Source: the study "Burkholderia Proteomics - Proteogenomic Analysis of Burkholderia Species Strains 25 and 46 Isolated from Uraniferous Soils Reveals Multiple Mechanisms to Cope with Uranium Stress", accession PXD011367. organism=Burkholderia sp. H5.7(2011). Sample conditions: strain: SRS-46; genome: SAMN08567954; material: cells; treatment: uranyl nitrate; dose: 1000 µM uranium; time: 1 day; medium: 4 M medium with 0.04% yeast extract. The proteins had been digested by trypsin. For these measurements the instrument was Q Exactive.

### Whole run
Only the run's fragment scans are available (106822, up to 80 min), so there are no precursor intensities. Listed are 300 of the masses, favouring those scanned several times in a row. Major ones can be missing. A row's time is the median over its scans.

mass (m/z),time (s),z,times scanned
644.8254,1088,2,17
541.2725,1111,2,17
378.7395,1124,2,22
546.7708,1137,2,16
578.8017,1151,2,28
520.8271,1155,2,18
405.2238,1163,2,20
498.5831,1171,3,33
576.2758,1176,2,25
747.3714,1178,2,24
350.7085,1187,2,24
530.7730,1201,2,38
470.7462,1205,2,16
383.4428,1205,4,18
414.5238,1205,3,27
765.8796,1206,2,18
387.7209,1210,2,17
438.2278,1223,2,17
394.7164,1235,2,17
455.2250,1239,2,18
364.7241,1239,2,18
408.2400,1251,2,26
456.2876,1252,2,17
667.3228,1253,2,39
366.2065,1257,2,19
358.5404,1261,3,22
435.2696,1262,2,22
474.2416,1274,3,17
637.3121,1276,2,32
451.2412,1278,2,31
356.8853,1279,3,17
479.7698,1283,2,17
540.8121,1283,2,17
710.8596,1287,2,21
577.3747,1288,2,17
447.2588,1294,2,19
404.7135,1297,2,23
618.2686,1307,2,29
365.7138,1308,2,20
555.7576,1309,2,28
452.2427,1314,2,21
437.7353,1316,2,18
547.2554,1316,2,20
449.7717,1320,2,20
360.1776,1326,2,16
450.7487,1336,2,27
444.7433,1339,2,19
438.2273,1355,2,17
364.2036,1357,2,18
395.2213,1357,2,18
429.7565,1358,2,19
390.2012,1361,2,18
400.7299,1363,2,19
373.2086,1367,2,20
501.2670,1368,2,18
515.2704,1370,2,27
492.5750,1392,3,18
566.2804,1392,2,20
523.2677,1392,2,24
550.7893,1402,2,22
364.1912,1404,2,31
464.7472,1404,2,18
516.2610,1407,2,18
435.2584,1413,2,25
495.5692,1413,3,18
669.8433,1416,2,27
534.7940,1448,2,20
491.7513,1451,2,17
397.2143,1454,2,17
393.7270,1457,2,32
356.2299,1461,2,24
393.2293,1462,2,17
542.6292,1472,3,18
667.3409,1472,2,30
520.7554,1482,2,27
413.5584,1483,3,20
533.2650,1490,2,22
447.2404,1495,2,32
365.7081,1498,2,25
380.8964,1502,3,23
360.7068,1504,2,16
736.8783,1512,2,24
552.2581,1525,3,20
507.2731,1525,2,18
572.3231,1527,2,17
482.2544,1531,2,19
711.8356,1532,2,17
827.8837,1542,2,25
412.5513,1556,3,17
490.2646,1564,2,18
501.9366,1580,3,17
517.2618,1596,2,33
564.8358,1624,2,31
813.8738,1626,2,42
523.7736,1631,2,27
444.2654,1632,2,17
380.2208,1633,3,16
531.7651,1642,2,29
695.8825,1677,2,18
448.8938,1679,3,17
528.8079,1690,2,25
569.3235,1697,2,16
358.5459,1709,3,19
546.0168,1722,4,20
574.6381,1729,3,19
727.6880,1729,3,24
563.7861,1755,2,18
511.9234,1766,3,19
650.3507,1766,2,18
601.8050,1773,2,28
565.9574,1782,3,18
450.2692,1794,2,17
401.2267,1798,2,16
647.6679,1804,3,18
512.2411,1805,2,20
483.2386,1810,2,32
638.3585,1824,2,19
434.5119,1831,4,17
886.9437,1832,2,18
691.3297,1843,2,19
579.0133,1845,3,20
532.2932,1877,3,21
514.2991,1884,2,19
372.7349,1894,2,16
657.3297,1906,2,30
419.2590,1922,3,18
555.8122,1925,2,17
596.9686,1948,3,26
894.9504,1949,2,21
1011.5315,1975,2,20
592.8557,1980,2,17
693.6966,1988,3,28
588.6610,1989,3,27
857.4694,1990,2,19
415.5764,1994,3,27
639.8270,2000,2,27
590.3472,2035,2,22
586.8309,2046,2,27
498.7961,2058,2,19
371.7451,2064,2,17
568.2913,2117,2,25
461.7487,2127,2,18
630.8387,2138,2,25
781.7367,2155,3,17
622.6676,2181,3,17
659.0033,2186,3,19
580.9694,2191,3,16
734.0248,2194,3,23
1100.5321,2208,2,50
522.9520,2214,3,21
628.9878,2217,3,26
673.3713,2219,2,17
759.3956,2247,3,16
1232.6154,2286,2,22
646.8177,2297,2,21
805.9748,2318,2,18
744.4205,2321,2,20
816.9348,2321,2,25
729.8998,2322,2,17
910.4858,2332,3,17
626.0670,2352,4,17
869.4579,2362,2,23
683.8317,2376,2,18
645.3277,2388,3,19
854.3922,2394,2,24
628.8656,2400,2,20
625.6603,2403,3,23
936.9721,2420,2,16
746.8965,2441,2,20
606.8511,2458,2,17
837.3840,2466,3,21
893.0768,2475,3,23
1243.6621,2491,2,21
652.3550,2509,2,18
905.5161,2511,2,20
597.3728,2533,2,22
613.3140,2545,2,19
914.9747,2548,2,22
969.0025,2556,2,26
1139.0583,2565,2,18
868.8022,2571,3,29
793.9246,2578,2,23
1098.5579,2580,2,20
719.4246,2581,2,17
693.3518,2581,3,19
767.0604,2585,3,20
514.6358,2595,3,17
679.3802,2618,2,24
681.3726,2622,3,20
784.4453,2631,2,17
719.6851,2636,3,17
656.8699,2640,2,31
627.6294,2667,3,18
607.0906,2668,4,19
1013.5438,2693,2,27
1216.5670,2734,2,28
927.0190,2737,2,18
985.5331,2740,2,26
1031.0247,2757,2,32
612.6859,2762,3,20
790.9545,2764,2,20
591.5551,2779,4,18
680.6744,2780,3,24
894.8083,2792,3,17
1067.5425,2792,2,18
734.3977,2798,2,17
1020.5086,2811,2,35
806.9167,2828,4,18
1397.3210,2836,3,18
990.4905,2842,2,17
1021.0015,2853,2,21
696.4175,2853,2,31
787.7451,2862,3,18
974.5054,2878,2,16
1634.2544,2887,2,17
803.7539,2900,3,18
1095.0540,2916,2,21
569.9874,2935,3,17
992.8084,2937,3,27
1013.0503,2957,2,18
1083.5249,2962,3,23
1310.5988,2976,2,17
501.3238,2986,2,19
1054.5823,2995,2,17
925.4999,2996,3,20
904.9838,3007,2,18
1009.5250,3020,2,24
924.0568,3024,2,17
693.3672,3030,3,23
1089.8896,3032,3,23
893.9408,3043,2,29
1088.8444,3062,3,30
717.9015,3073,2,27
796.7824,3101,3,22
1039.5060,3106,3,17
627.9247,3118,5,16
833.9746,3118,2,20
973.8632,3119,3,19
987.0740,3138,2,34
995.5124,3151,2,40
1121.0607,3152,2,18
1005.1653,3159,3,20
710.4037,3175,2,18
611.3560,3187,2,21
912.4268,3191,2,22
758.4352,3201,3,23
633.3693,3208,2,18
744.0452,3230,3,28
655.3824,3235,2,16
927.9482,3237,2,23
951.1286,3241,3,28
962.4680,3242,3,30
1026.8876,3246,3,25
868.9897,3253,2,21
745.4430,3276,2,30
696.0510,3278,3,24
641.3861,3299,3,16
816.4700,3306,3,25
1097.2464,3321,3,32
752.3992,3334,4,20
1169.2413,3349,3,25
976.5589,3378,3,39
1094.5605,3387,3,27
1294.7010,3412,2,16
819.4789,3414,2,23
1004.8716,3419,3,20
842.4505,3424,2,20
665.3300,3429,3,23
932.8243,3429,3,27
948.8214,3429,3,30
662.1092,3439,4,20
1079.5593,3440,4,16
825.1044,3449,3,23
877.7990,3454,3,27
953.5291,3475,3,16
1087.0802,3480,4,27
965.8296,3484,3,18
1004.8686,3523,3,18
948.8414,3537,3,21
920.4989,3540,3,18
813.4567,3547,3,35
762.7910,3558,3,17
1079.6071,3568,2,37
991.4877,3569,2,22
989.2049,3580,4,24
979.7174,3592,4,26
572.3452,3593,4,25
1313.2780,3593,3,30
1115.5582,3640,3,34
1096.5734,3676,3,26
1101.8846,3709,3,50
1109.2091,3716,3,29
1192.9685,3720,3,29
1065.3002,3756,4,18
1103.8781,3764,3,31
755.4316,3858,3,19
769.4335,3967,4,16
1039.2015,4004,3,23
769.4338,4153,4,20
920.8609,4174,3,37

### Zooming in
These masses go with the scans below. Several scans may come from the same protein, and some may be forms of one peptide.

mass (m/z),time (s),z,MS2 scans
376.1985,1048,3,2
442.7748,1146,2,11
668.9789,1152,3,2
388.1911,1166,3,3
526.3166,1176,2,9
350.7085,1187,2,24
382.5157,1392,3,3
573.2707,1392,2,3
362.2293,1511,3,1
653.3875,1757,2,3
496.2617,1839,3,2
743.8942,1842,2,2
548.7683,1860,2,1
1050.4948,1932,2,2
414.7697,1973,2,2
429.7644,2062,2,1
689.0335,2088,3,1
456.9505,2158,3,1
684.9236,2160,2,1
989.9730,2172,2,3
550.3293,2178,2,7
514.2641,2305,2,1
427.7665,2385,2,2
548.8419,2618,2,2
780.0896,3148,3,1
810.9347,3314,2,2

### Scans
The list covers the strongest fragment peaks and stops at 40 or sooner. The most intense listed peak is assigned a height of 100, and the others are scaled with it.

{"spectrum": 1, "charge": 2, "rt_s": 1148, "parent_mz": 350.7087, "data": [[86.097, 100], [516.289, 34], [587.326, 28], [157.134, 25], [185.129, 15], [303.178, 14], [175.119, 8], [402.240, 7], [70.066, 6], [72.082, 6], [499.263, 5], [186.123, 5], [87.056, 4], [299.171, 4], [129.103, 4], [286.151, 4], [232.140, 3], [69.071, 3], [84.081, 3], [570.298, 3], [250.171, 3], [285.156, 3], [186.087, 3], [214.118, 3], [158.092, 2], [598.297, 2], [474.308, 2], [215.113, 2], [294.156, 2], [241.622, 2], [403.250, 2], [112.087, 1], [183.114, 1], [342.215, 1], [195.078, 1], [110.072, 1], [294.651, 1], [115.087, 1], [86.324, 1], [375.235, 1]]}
Peak assignments: 72.082 (V immonium), 86.097 (L/I immonium), 87.056 (N immonium), 112.087 (R-NH3 immonium), 157.134 (a2+), 158.092 (y1-NH3+), 175.119 (y1+), 185.129 (b2+), 186.087 (AN internal), 186.123 (NV-CO internal), 214.118 (NV internal), 215.113 (y2-NH3+), 232.140 (y2+), 285.156 (ANV internal), 286.151 (y3-NH3+), 299.171 (b3+), 303.178 (y3+), 499.263 (y5-NH3+), 516.289 (y5+), 570.298 (y6-NH3+), 587.326 (y6+)
Hits:
1. IANVAGR [0.95]

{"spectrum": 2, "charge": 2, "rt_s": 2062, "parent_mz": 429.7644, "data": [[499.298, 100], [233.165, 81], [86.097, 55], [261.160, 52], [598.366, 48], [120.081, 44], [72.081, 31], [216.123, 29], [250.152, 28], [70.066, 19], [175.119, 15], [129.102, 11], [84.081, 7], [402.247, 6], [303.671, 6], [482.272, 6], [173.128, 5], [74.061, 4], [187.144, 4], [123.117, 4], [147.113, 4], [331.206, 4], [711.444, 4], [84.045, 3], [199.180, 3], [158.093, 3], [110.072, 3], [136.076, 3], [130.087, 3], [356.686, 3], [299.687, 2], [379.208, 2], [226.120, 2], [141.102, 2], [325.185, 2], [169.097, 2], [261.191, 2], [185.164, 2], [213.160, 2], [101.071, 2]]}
Peak assignments: 70.066 (P immonium), 72.081 (V immonium), 86.097 (L/I immonium), 120.081 (F immonium), 141.102 (PA-CO internal), 158.093 (y1-NH3+), 169.097 (PA internal), 175.119 (y1+), 185.164 (IV-CO internal), 213.160 (IV internal), 226.120 (PAG internal), 233.165 (a2+), 250.152 (y5++), 261.160 (b2+), 299.687 (y6++), 325.185 (VPAG internal), 331.206 (y3+), 402.247 (y4+), 482.272 (y5-NH3+), 499.298 (y5+), 598.366 (y6+), 711.444 (y7+)
Hits:
1. FIVPAGVR [0.99]

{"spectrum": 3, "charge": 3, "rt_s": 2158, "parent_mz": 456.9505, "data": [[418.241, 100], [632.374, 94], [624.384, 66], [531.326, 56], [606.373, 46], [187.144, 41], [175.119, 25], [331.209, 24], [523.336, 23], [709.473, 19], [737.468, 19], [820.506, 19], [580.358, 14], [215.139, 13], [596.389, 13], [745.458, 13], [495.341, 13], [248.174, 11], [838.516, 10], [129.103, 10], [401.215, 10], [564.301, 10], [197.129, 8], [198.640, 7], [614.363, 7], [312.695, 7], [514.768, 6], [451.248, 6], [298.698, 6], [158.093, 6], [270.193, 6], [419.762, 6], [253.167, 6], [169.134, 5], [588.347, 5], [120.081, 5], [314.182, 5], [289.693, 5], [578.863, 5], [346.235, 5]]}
Peak assignments: no ion series assigned
Hits: unassigned

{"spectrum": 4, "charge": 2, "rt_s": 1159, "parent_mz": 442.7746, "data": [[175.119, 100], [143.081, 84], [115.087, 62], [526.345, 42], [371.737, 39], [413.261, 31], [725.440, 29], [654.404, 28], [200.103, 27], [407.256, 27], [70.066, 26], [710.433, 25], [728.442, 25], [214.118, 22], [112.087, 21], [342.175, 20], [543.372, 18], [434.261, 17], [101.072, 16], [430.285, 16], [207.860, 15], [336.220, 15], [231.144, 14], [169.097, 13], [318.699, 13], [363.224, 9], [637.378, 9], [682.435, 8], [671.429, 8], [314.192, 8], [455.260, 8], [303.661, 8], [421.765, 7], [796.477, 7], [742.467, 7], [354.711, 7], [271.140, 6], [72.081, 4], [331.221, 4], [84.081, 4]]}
Peak assignments: 72.081 (V immonium), 101.072 (Q immonium), 112.087 (R-NH3 immonium), 115.087 (a2+), 143.081 (b2+), 175.119 (y1+), 200.103 (AQ internal), 214.118 (b3+), 271.140 (AAQ internal), 314.192 (y2-NH3+), 331.221 (y2+), 336.220 (y5++), 342.175 (b4+), 363.224 (y6-NH3++), 371.737 (y6++), 407.256 (y7++), 413.261 (y3-NH3+), 430.285 (y3+), 434.261 (p-NH3++), 455.260 (b5+), 526.345 (y4-NH3+), 543.372 (y4+), 654.404 (y5-NH3+), 671.429 (y5+), 682.435 (a7+), 710.433 (b7+), 725.440 (y6-NH3+), 742.467 (y6+), 796.477 (y7-NH3+)
Hits:
1. AAAQIVRR [0.99]

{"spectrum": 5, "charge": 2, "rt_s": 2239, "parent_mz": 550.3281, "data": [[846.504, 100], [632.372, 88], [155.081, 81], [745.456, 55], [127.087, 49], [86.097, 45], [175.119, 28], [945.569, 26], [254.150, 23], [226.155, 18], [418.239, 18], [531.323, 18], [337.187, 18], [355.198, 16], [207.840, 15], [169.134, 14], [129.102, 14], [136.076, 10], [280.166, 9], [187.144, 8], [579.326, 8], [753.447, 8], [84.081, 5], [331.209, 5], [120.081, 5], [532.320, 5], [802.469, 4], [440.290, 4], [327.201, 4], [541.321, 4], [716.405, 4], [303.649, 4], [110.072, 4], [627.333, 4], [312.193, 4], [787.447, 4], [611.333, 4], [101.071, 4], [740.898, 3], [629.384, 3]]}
Peak assignments: 86.097 (L/I immonium), 127.087 (a2+), 155.081 (b2+), 226.155 (a3+), 254.150 (b3+), 327.201 (a4+), 337.187 (b4-H2O+), 355.198 (b4+), 418.239 (y4+), 531.323 (y5+), 541.321 (p-H2O++), 632.372 (y6+), 745.456 (y7+), 846.504 (y8+), 945.569 (y9+)
Hits:
1. GPVTITITGAR(me) [0.30]
2. another sequence or form [0.70]

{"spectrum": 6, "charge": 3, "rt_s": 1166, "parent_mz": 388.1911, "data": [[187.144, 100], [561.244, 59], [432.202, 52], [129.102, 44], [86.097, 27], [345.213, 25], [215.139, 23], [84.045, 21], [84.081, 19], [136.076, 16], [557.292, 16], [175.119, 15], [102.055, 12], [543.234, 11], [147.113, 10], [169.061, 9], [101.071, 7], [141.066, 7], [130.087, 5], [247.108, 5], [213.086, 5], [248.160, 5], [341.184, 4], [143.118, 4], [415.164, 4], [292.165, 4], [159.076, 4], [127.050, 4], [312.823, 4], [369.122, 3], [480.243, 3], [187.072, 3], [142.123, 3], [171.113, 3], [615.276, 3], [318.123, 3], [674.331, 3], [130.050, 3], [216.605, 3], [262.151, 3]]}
Peak assignments: no ion series assigned
Hits: not identified

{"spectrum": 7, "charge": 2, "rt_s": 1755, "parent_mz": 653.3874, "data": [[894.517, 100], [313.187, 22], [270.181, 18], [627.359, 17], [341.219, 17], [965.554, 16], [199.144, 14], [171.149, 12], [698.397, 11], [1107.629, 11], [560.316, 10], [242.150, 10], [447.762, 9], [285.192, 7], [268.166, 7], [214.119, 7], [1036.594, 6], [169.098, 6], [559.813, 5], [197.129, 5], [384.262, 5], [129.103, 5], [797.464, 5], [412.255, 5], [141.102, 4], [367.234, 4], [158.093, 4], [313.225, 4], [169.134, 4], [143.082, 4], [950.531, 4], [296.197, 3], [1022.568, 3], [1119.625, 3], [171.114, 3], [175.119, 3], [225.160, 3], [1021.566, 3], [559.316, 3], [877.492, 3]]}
Peak assignments: 141.102 (AP-CO internal), 143.082 (AA internal), 158.093 (y1-NH3+), 169.098 (AP internal), 169.134 (PV-CO internal), 171.114 (VA internal), 171.149 (a2+), 175.119 (y1+), 197.129 (PV internal), 199.144 (b2+), 214.119 (AAA internal), 242.150 (VAA internal), 268.166 (APV internal), 270.181 (b3+), 313.187 (VAAA internal), 313.225 (a4+), 341.219 (b4+), 384.262 (a5+), 412.255 (b5+), 447.762 (y9++), 627.359 (y6+), 698.397 (y7+), 797.464 (y8+), 877.492 (y9-NH3+), 894.517 (y9+), 965.554 (y10+), 1036.594 (y11+), 1107.629 (y12+)
Hits:
1. VVAAAPVAPAGVQR [0.99]

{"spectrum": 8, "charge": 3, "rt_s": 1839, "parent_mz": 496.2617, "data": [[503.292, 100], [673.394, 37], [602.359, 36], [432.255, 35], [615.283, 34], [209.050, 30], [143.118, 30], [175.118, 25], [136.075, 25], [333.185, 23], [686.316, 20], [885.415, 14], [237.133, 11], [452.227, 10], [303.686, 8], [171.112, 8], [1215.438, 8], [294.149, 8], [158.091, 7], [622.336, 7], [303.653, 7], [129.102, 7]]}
Peak assignments: 136.075 (Y immonium), 143.118 (AV-CO internal), 158.091 (y1-NH3+), 171.112 (AV internal), 175.118 (y1+), 237.133 (b2+), 333.185 (y3+), 432.255 (y4+), 452.227 (b4+), 503.292 (y5+), 602.359 (y6+), 615.283 (b5+), 673.394 (y7+), 686.316 (b6+), 885.415 (b8+)
Hits:
1. VHTNYAQAVAVTGR [0.99]

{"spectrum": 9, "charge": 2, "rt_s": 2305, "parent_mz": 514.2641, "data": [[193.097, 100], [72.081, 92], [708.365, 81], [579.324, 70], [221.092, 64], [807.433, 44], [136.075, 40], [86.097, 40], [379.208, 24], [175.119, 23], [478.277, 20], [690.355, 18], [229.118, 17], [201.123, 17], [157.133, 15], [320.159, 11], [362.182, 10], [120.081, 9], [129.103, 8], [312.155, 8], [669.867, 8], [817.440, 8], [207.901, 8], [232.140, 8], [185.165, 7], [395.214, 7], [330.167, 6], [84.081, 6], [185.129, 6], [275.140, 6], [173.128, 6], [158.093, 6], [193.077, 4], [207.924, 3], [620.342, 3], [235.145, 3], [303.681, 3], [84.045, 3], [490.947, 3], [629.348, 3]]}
Peak assignments: 72.081 (V immonium), 84.045 (E-H2O immonium), 120.081 (F immonium), 136.075 (Y immonium), 158.093 (y1-NH3+), 173.128 (TV-CO internal), 175.119 (y1+), 193.097 (a2+), 201.123 (TV internal), 221.092 (b2+), 229.118 (VE internal), 232.140 (y2+), 312.155 (VET-H2O internal), 320.159 (b3+), 330.167 (VET internal), 362.182 (y3-NH3+), 379.208 (y3+), 395.214 (y7-H2O++), 478.277 (y4+), 579.324 (y5+), 690.355 (y6-H2O+), 708.365 (y6+), 807.433 (y7+)
Hits:
1. GYVETVFGR [0.99]

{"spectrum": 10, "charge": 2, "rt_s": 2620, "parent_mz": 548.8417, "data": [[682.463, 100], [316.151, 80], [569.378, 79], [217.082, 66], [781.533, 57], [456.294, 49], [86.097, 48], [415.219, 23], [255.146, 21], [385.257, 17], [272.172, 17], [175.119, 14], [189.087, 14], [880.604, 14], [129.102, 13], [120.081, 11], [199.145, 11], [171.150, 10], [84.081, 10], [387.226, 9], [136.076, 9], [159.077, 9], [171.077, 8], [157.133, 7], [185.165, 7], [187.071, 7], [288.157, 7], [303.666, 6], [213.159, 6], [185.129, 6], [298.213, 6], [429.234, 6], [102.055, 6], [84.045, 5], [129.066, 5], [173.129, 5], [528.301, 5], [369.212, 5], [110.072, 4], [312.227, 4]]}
Peak assignments: no ion series assigned
Hits: no confident match

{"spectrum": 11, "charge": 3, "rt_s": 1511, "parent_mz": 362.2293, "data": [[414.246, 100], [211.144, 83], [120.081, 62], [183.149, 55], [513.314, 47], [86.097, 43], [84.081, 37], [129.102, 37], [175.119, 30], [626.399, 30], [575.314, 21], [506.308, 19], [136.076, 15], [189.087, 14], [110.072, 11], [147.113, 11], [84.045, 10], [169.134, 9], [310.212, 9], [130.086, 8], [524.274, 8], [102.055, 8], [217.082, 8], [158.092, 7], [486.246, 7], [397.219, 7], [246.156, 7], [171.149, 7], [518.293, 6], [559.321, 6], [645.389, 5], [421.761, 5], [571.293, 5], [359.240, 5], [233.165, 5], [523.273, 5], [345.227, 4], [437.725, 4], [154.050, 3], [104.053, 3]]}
Peak assignments: no ion series assigned
Hits: unknown

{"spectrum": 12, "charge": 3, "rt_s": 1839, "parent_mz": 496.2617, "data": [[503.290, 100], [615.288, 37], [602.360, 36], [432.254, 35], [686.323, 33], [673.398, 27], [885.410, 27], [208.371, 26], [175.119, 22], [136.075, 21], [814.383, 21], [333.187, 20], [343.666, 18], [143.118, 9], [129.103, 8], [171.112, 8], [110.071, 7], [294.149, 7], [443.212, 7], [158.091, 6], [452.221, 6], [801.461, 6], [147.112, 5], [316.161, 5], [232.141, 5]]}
Same precursor as scan 8 and at about the same time. The peaks in common include scan 8's b5+, b6+, y1+, y3+, y4+, y5+, y6+ and y7+.
Peak assignments: 110.071 (H immonium), 136.075 (Y immonium), 143.118 (AV-CO internal), 158.091 (y1-NH3+), 171.112 (AV internal), 175.119 (y1+), 232.141 (y2+), 316.161 (y3-NH3+), 333.187 (y3+), 343.666 (b6++), 432.254 (y4+), 443.212 (b8++), 452.221 (b4+), 503.290 (y5+), 602.360 (y6+), 615.288 (b5+), 673.398 (y7+), 686.323 (b6+), 801.461 (y8+), 814.383 (b7+)
Hits:
1. VHTNYAQAVAVTGR [0.99]

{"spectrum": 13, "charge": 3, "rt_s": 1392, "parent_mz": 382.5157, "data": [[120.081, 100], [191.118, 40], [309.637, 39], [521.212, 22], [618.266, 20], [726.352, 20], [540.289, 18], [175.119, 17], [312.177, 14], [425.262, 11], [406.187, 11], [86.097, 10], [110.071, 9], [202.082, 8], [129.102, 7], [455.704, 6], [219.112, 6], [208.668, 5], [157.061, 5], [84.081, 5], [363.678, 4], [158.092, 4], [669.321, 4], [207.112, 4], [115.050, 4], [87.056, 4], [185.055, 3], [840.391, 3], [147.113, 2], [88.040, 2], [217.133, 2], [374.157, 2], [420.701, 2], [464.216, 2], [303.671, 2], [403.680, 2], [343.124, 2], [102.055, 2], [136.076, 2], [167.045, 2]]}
Peak assignments: 86.097 (L/I immonium), 87.056 (N immonium), 88.040 (D immonium), 102.055 (E immonium), 110.071 (H immonium), 120.081 (F immonium), 158.092 (y1-NH3+), 175.119 (y1+), 191.118 (a2+), 202.082 (SN internal), 219.112 (b2+), 312.177 (y2+), 363.678 (y6++), 420.701 (y7++), 425.262 (y3+), 455.704 (y8-NH3++), 464.216 (y8++), 540.289 (y4+), 669.321 (y5+), 726.352 (y6+), 840.391 (y7+)
Hits:
1. AFSNGEDIHR [0.99]

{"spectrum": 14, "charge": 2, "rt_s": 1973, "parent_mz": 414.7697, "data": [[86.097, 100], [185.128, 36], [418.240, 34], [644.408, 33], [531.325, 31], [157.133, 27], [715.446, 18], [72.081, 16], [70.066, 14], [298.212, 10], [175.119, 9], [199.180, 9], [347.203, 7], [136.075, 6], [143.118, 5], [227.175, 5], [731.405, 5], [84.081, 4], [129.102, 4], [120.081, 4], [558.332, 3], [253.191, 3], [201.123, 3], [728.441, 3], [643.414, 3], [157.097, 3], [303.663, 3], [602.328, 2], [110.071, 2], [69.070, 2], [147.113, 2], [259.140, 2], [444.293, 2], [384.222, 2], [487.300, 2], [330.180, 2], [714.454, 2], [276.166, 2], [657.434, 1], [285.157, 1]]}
Peak assignments: 72.081 (V immonium), 84.081 (K-NH3 immonium), 86.097 (L/I immonium), 129.102 (y1-H2O+), 147.113 (y1+), 157.097 (VG internal), 157.133 (a2+), 185.128 (b2+), 298.212 (b3+), 531.325 (y5+), 644.408 (y6+), 715.446 (y7+)
Hits:
1. IAIVGK(carb)GK [0.75]
2. ALILSGVR [0.05]
3. another sequence or form [0.20]
Different peptides fit this precursor.

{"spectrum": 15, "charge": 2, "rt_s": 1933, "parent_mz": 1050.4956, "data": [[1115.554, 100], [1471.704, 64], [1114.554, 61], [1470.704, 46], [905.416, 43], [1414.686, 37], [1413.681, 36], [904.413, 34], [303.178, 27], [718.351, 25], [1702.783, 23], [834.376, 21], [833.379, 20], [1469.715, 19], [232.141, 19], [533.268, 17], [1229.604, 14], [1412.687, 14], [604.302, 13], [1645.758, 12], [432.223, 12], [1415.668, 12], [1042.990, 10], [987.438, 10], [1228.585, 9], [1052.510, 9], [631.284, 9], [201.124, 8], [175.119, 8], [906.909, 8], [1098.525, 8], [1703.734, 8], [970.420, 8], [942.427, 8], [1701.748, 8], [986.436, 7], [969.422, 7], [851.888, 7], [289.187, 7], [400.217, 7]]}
Peak assignments: no ion series assigned
Hits: no confident match

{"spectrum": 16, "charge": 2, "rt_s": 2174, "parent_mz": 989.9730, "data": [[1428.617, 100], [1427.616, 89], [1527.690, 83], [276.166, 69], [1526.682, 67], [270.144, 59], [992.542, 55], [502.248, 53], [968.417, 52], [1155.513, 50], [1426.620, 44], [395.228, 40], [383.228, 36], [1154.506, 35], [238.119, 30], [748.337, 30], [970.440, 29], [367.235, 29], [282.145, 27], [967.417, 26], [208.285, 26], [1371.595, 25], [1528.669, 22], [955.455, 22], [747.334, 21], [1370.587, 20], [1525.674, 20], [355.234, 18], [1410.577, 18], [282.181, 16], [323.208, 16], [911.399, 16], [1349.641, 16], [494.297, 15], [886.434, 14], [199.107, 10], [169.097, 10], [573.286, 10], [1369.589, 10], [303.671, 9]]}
Peak assignments: no ion series assigned
Hits: none found

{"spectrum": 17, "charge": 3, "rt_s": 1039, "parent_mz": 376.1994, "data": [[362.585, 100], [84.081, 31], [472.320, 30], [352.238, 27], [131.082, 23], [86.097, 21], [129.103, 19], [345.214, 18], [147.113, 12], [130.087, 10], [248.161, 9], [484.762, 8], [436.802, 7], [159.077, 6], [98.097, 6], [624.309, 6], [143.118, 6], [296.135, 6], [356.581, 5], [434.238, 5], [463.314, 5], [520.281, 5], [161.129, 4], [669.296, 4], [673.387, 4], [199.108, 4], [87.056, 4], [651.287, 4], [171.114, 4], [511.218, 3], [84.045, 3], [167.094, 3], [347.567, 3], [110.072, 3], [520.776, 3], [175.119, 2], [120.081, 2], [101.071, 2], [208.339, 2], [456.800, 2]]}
Peak assignments: 84.045 (E-H2O immonium), 84.081 (K-NH3 immonium), 110.072 (H immonium), 129.103 (y1-H2O+), 130.087 (y1-NH3+), 131.082 (a2+), 147.113 (y1+), 159.077 (b2+), 296.135 (HAS internal), 345.214 (y3+), 484.762 (y9++), 520.281 (y10++), 624.309 (b6+)
Hits:
1. SAEKHASATPK [0.85]
2. another sequence or form [0.15]

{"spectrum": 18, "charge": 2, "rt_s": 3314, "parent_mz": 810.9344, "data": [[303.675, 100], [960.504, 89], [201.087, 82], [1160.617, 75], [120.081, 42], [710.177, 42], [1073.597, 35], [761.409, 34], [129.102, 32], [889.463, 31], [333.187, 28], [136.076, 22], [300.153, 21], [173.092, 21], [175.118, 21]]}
Peak assignments: 120.081 (F immonium), 173.092 (a2+), 175.118 (y1+), 201.087 (b2+), 300.153 (IDA internal), 333.187 (y3+), 761.409 (y7+), 889.463 (y8+), 960.504 (y9+), 1073.597 (y10+), 1160.617 (y11+)
Hits:
1. EALFSLAQTVIDASR [0.99]

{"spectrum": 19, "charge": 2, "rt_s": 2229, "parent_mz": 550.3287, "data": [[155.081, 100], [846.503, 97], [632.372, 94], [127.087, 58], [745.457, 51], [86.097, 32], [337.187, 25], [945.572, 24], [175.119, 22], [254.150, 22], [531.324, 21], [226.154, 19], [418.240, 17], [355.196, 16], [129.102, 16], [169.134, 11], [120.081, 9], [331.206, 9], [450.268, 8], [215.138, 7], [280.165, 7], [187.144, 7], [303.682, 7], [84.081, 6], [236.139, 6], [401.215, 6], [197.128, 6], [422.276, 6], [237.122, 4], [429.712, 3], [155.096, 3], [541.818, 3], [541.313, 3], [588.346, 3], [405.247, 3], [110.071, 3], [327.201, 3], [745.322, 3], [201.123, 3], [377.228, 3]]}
Peak assignments: 86.097 (L/I immonium), 127.087 (a2+), 155.081 (b2+), 169.134 (PV-CO internal), 187.144 (TI-CO internal), 197.128 (PV internal), 201.123 (VT internal), 215.138 (TI internal), 226.154 (a3+), 236.139 (b3-H2O+), 254.150 (b3+), 327.201 (a4+), 337.187 (b4-H2O+), 355.196 (b4+), 401.215 (y4-NH3+), 418.240 (y4+), 450.268 (b5-H2O+), 531.324 (y5+), 541.818 (p-NH3++), 632.372 (y6+), 745.457 (y7+), 846.503 (y8+), 945.572 (y9+)
Hits:
1. GPVTITITGAR(me) [0.30]
2. another sequence or form [0.70]

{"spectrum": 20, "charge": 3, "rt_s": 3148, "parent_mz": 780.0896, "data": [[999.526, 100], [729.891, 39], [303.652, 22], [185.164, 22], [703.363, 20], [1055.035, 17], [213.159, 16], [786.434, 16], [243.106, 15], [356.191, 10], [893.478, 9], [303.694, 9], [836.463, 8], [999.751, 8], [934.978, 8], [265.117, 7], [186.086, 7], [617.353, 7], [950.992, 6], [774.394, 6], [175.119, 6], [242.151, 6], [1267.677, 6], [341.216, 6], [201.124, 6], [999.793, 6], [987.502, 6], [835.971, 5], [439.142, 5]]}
Peak assignments: 175.119 (y1+), 185.164 (a2+), 213.159 (b2+), 341.216 (b3+), 729.891 (y13++), 786.434 (y14++), 835.971 (y15++), 893.478 (y16++), 950.992 (y17++), 999.526 (y18++), 1055.035 (y19-NH3++)
Hits:
1. IVQPDDVIPEGFRSFVPPVAR [0.90]

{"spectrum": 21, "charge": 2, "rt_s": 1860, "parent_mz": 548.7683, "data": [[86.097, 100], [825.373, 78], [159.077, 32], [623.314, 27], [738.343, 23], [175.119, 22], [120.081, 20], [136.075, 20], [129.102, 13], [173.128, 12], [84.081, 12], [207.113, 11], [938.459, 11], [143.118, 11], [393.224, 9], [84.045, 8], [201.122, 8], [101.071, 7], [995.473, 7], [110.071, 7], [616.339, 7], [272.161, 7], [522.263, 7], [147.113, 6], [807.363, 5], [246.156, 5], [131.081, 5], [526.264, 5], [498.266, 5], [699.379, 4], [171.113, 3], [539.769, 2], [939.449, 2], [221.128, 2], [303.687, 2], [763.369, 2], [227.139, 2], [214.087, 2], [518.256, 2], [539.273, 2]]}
Peak assignments: 84.045 (E-H2O immonium), 86.097 (L/I immonium), 120.081 (F immonium), 131.081 (a2+), 143.118 (GL-CO internal), 159.077 (b2+), 171.113 (GL internal), 173.128 (LS-CO internal), 175.119 (y1+), 201.122 (LS internal), 246.156 (y2+), 272.161 (b3+), 393.224 (y3+), 522.263 (y4+), 623.314 (y5+), 738.343 (y6+), 807.363 (y7-H2O+), 825.373 (y7+), 938.459 (y8+), 995.473 (y9+)
Hits:
1. TGLSDTEFAR [0.99]

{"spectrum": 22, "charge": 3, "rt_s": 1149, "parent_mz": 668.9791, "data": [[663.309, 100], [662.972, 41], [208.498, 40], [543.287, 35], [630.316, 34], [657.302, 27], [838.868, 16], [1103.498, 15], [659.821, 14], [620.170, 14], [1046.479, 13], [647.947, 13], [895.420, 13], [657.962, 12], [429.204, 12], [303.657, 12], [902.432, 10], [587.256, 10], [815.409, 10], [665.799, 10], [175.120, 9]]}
Peak assignments: 175.120 (y1+), 429.204 (y4-NH3+), 543.287 (y5+), 587.256 (b12-NH3++), 630.316 (y6+), 662.972 (p-H2O+++), 663.309 (p-NH3+++), 815.409 (y8+), 838.868 (y17++), 895.420 (y18++), 902.432 (b8+), 1046.479 (b10+), 1103.498 (b11+)
Hits:
1. QSLGHGQH(cam)GSGSGQSPSPSR [0.20]
2. QSLGH(cam)GQHGSGSGQSPSPSR [0.20]
3. another sequence or form [0.60]
Too few site-determining ions to place the modification firmly.

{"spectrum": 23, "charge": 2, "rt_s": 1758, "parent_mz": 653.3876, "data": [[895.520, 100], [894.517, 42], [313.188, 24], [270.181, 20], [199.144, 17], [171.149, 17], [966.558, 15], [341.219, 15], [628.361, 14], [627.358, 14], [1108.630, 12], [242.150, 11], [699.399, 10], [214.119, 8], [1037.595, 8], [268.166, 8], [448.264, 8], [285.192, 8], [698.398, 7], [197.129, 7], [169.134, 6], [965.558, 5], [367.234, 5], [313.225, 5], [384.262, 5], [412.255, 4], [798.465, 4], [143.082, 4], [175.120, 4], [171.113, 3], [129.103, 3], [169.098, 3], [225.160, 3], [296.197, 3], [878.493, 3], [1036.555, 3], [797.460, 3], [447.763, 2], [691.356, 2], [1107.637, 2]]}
Same precursor as scan 7 and at about the same time. Shared peaks include scan 7's y1+, y6+, y7+, y8+, y9+, y9++, y10+ and y12+.
Peak assignments: 171.149 (a2+), 175.120 (y1+), 199.144 (b2+), 214.119 (AAA internal), 242.150 (VAA internal), 268.166 (APV internal), 270.181 (b3+), 313.188 (VAAA internal), 313.225 (a4+), 341.219 (b4+), 384.262 (a5+), 412.255 (b5+), 447.763 (y9++), 627.358 (y6+), 698.398 (y7+), 797.460 (y8+), 894.517 (y9+), 965.558 (y10+), 1107.637 (y12+)
Hits:
1. VVAAAPVAPAGVQR [0.99]

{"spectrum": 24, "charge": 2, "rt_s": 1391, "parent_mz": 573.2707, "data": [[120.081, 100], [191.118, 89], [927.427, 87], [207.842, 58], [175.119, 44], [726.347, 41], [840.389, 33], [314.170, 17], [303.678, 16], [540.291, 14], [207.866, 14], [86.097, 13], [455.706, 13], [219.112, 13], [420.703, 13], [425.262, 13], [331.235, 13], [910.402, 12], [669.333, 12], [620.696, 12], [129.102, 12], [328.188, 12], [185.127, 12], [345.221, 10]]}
Same neutral mass as scan 13, at another charge and at about the same time. Shared peaks include that scan's b2+, y1+, y3+, y4+, y5+, y6+, y7+ and y7++.
Peak assignments: 86.097 (L/I immonium), 120.081 (F immonium), 175.119 (y1+), 191.118 (a2+), 219.112 (b2+), 420.703 (y7++), 425.262 (y3+), 455.706 (y8-NH3++), 540.291 (y4+), 669.333 (y5+), 726.347 (y6+), 840.389 (y7+), 910.402 (y8-NH3+), 927.427 (y8+)
Hits:
1. AFSNGEDIHR [0.99]

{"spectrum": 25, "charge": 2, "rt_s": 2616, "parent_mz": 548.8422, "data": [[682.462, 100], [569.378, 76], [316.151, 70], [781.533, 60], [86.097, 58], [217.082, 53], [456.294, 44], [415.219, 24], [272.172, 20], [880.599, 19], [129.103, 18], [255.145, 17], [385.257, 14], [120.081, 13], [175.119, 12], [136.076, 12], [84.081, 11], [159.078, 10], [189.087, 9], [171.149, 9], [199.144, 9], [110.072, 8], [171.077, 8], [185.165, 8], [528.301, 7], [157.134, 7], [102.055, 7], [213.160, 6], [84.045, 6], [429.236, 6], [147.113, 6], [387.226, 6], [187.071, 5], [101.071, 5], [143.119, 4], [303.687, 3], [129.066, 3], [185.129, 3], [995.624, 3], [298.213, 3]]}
Peak assignments: no ion series assigned
Hits: unassigned

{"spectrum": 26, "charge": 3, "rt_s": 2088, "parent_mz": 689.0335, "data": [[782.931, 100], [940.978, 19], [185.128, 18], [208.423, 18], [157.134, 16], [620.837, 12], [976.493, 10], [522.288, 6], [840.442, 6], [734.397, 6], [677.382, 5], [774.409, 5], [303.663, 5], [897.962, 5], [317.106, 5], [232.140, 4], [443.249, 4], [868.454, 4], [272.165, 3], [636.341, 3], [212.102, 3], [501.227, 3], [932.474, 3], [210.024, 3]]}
Peak assignments: 157.134 (a2+), 185.128 (b2+), 212.102 (PN internal), 232.140 (y2+), 272.165 (b3+), 317.106 (SND internal), 443.249 (y8++), 501.227 (b5+), 620.837 (y11++), 677.382 (y12++), 734.397 (y13++), 774.409 (y14-NH3++), 782.931 (y14++), 840.442 (y15++), 868.454 (y8-NH3+), 932.474 (y17-NH3++), 940.978 (y17++), 976.493 (y18++)
Hits:
1. LASNDPNLQNIPVRTAEGR [0.99]

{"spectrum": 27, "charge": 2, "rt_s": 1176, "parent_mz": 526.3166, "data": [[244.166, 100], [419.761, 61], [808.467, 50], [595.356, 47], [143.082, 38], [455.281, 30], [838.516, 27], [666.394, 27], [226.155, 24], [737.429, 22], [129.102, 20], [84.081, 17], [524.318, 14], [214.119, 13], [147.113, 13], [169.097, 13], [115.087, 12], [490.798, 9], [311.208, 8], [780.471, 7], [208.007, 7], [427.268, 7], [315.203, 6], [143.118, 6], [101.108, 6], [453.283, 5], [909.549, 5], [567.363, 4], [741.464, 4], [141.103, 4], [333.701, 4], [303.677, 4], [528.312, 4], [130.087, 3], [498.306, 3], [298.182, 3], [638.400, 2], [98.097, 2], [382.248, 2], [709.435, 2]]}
Peak assignments: 115.087 (a2+), 129.102 (y1-H2O+), 130.087 (y1-NH3+), 143.082 (b2+), 147.113 (y1+), 214.119 (b3+), 333.701 (b7++), 419.761 (y8++), 455.281 (y9++), 490.798 (y10++), 638.400 (a7+), 666.394 (b7+), 838.516 (y8+), 909.549 (y9+)
Hits:
1. AAAAPRKPAAK [0.80]
2. another sequence or form [0.20]

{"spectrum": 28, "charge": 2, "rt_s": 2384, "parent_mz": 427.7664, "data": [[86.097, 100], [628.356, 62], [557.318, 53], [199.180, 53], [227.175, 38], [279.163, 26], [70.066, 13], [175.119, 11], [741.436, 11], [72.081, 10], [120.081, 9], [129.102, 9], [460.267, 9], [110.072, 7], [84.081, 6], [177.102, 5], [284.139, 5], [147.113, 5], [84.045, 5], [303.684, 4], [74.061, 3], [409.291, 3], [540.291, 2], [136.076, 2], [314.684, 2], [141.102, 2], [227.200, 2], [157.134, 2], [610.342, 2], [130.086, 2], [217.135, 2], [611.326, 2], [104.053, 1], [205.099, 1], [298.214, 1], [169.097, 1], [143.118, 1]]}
Peak assignments: 70.066 (P immonium), 72.081 (V immonium), 86.097 (L/I immonium), 141.102 (AP-CO internal), 169.097 (AP internal), 175.119 (y1+), 199.180 (a2+), 227.175 (b2+), 279.163 (y4++), 284.139 (PW internal), 298.214 (b3+), 314.684 (y5++), 460.267 (y3+), 540.291 (y4-NH3+), 557.318 (y4+), 611.326 (y5-NH3+), 628.356 (y5+), 741.436 (y6+)
Hits:
1. LLAPWVR [0.98]

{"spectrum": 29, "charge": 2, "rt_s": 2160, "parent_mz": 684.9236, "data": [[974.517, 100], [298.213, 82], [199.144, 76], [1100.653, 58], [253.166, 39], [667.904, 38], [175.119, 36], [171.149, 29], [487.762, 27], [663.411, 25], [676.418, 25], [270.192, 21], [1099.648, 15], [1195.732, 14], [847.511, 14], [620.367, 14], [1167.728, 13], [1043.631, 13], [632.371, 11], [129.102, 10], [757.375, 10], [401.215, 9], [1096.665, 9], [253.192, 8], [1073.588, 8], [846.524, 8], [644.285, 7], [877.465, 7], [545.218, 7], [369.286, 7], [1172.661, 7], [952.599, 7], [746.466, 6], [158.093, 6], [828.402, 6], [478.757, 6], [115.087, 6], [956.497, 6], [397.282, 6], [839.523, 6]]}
Peak assignments: no ion series assigned
Hits: no peptide assigned

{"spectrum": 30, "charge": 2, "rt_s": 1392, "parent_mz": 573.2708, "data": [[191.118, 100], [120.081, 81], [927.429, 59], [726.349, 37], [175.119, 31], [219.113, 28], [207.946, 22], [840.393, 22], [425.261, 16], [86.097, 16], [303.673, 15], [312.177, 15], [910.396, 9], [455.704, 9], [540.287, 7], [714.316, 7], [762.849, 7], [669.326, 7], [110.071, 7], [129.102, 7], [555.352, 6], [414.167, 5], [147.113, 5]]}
The same precursor as scan 24 and at about the same time. Shared peaks include scan 24's b2+, y1+, y3+, y4+, y5+, y6+, y7+ and y8+.
Peak assignments: 86.097 (L/I immonium), 110.071 (H immonium), 120.081 (F immonium), 175.119 (y1+), 191.118 (a2+), 219.113 (b2+), 312.177 (y2+), 425.261 (y3+), 455.704 (y8-NH3++), 540.287 (y4+), 669.326 (y5+), 726.349 (y6+), 840.393 (y7+), 910.396 (y8-NH3+), 927.429 (y8+)
Hits:
1. AFSNGEDIHR [0.99]

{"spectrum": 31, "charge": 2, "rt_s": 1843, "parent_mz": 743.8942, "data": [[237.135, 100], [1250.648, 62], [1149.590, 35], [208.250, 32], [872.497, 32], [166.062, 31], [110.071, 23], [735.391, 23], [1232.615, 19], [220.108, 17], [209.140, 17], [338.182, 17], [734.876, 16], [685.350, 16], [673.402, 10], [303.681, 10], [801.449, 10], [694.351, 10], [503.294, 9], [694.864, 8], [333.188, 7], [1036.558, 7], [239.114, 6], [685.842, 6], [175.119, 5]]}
Same neutral mass as scan 8, at another charge and at about the same time. The peaks in common include that scan's b2+, y1+, y3+, y5+ and y7+.
Peak assignments: 110.071 (H immonium), 175.119 (y1+), 209.140 (a2+), 237.135 (b2+), 239.114 (HT internal), 333.188 (y3+), 338.182 (b3+), 503.294 (y5+), 673.402 (y7+), 685.350 (y13-H2O++), 685.842 (y13-NH3++), 694.351 (y13++), 734.876 (p-H2O++), 735.391 (p-NH3++), 801.449 (y8+), 872.497 (y9+), 1149.590 (y11+), 1250.648 (y12+)
Hits:
1. VHTNYAQAVAVTGR [0.99]

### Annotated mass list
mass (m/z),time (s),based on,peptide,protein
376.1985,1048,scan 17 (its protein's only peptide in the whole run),SAEKHASATPK,Uncharacterized protein (A0A2S8J5W5) (rests on one peptide)
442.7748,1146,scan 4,AAAQIVRR,Uncharacterized protein (A0A1B4PSG0)
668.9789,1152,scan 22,QSLGHGQH(cam)GSGSGQSPSPSR (only a guess),"HRNR of Homo sapiens, a contaminant, if the peptide is right"
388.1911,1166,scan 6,no label,-
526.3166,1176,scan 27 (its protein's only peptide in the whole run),AAAAPRKPAAK (uncertain),"Alginate biosynthesis protein AlgP (A0ABM6NRD5), if the peptide is right (rests on one peptide)"
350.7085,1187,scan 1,IANVAGR,Uncharacterized protein (A0A1B4PSG0)
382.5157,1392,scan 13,AFSNGEDIHR,polA
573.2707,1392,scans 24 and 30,AFSNGEDIHR,polA
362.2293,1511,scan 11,no label,-
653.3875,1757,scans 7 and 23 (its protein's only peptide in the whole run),VVAAAPVAPAGVQR,Phosphoribosyl transferase (A0A102KPA0) (rests on one peptide)
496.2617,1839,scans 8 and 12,VHTNYAQAVAVTGR,polA
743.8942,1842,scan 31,VHTNYAQAVAVTGR,polA
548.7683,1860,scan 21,TGLSDTEFAR,Succinyldiaminopimelate transaminase (A0AB73G114)
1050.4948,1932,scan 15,no label,-
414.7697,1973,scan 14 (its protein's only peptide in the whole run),IAIVGK(carb)GK (uncertain),"OmpA family protein (A0AA89CAZ9), if the peptide is right (rests on one peptide)"
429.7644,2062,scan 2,FIVPAGVR,aroA
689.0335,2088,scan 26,LASNDPNLQNIPVRTAEGR,polA
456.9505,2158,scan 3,no label,-
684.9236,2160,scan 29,no label,-
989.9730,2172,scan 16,no label,-
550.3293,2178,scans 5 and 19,GPVTITITGAR(me) (only a guess),"Uncharacterized protein (A0A1B4PSG0), if the peptide is right"
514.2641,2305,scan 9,GYVETVFGR,polA
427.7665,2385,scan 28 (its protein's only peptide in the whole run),LLAPWVR,Thioesterase domain-containing protein (A0AA88Z864) (rests on one peptide)
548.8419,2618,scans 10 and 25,no label,-
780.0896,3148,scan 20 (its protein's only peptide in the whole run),IVQPDDVIPEGFRSFVPPVAR,Cystathionine beta-lyase (A0A2S8I2H9) (rests on one peptide)
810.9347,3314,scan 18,EALFSLAQTVIDASR,Succinyldiaminopimelate transaminase (A0AB73G114)

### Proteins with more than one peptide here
- Scans 1 and 4: 2 peptides of Uncharacterized protein (WT26_13330, A0A1B4PSG0, Burkholderia cepacia). These scans cover residues 155-161 and 258-265 of its 350 residues. Scans 5 and 19 may belong here too.
- Scans 8, 9, 12, 13, 24, 26, 30 and 31: 4 peptides of DNA polymerase I (polA, A0AAW3MN01, Burkholderia ubonensis). These scans cover residues 644-676, 715-724 and 802-810 of its 917 residues.
- Scans 18 and 21: 2 peptides of Succinyldiaminopimelate transaminase (WJ53_35870, A0AB73G114, Burkholderia ubonensis). These scans cover residues 111-125 and 349-358 of its 415 residues.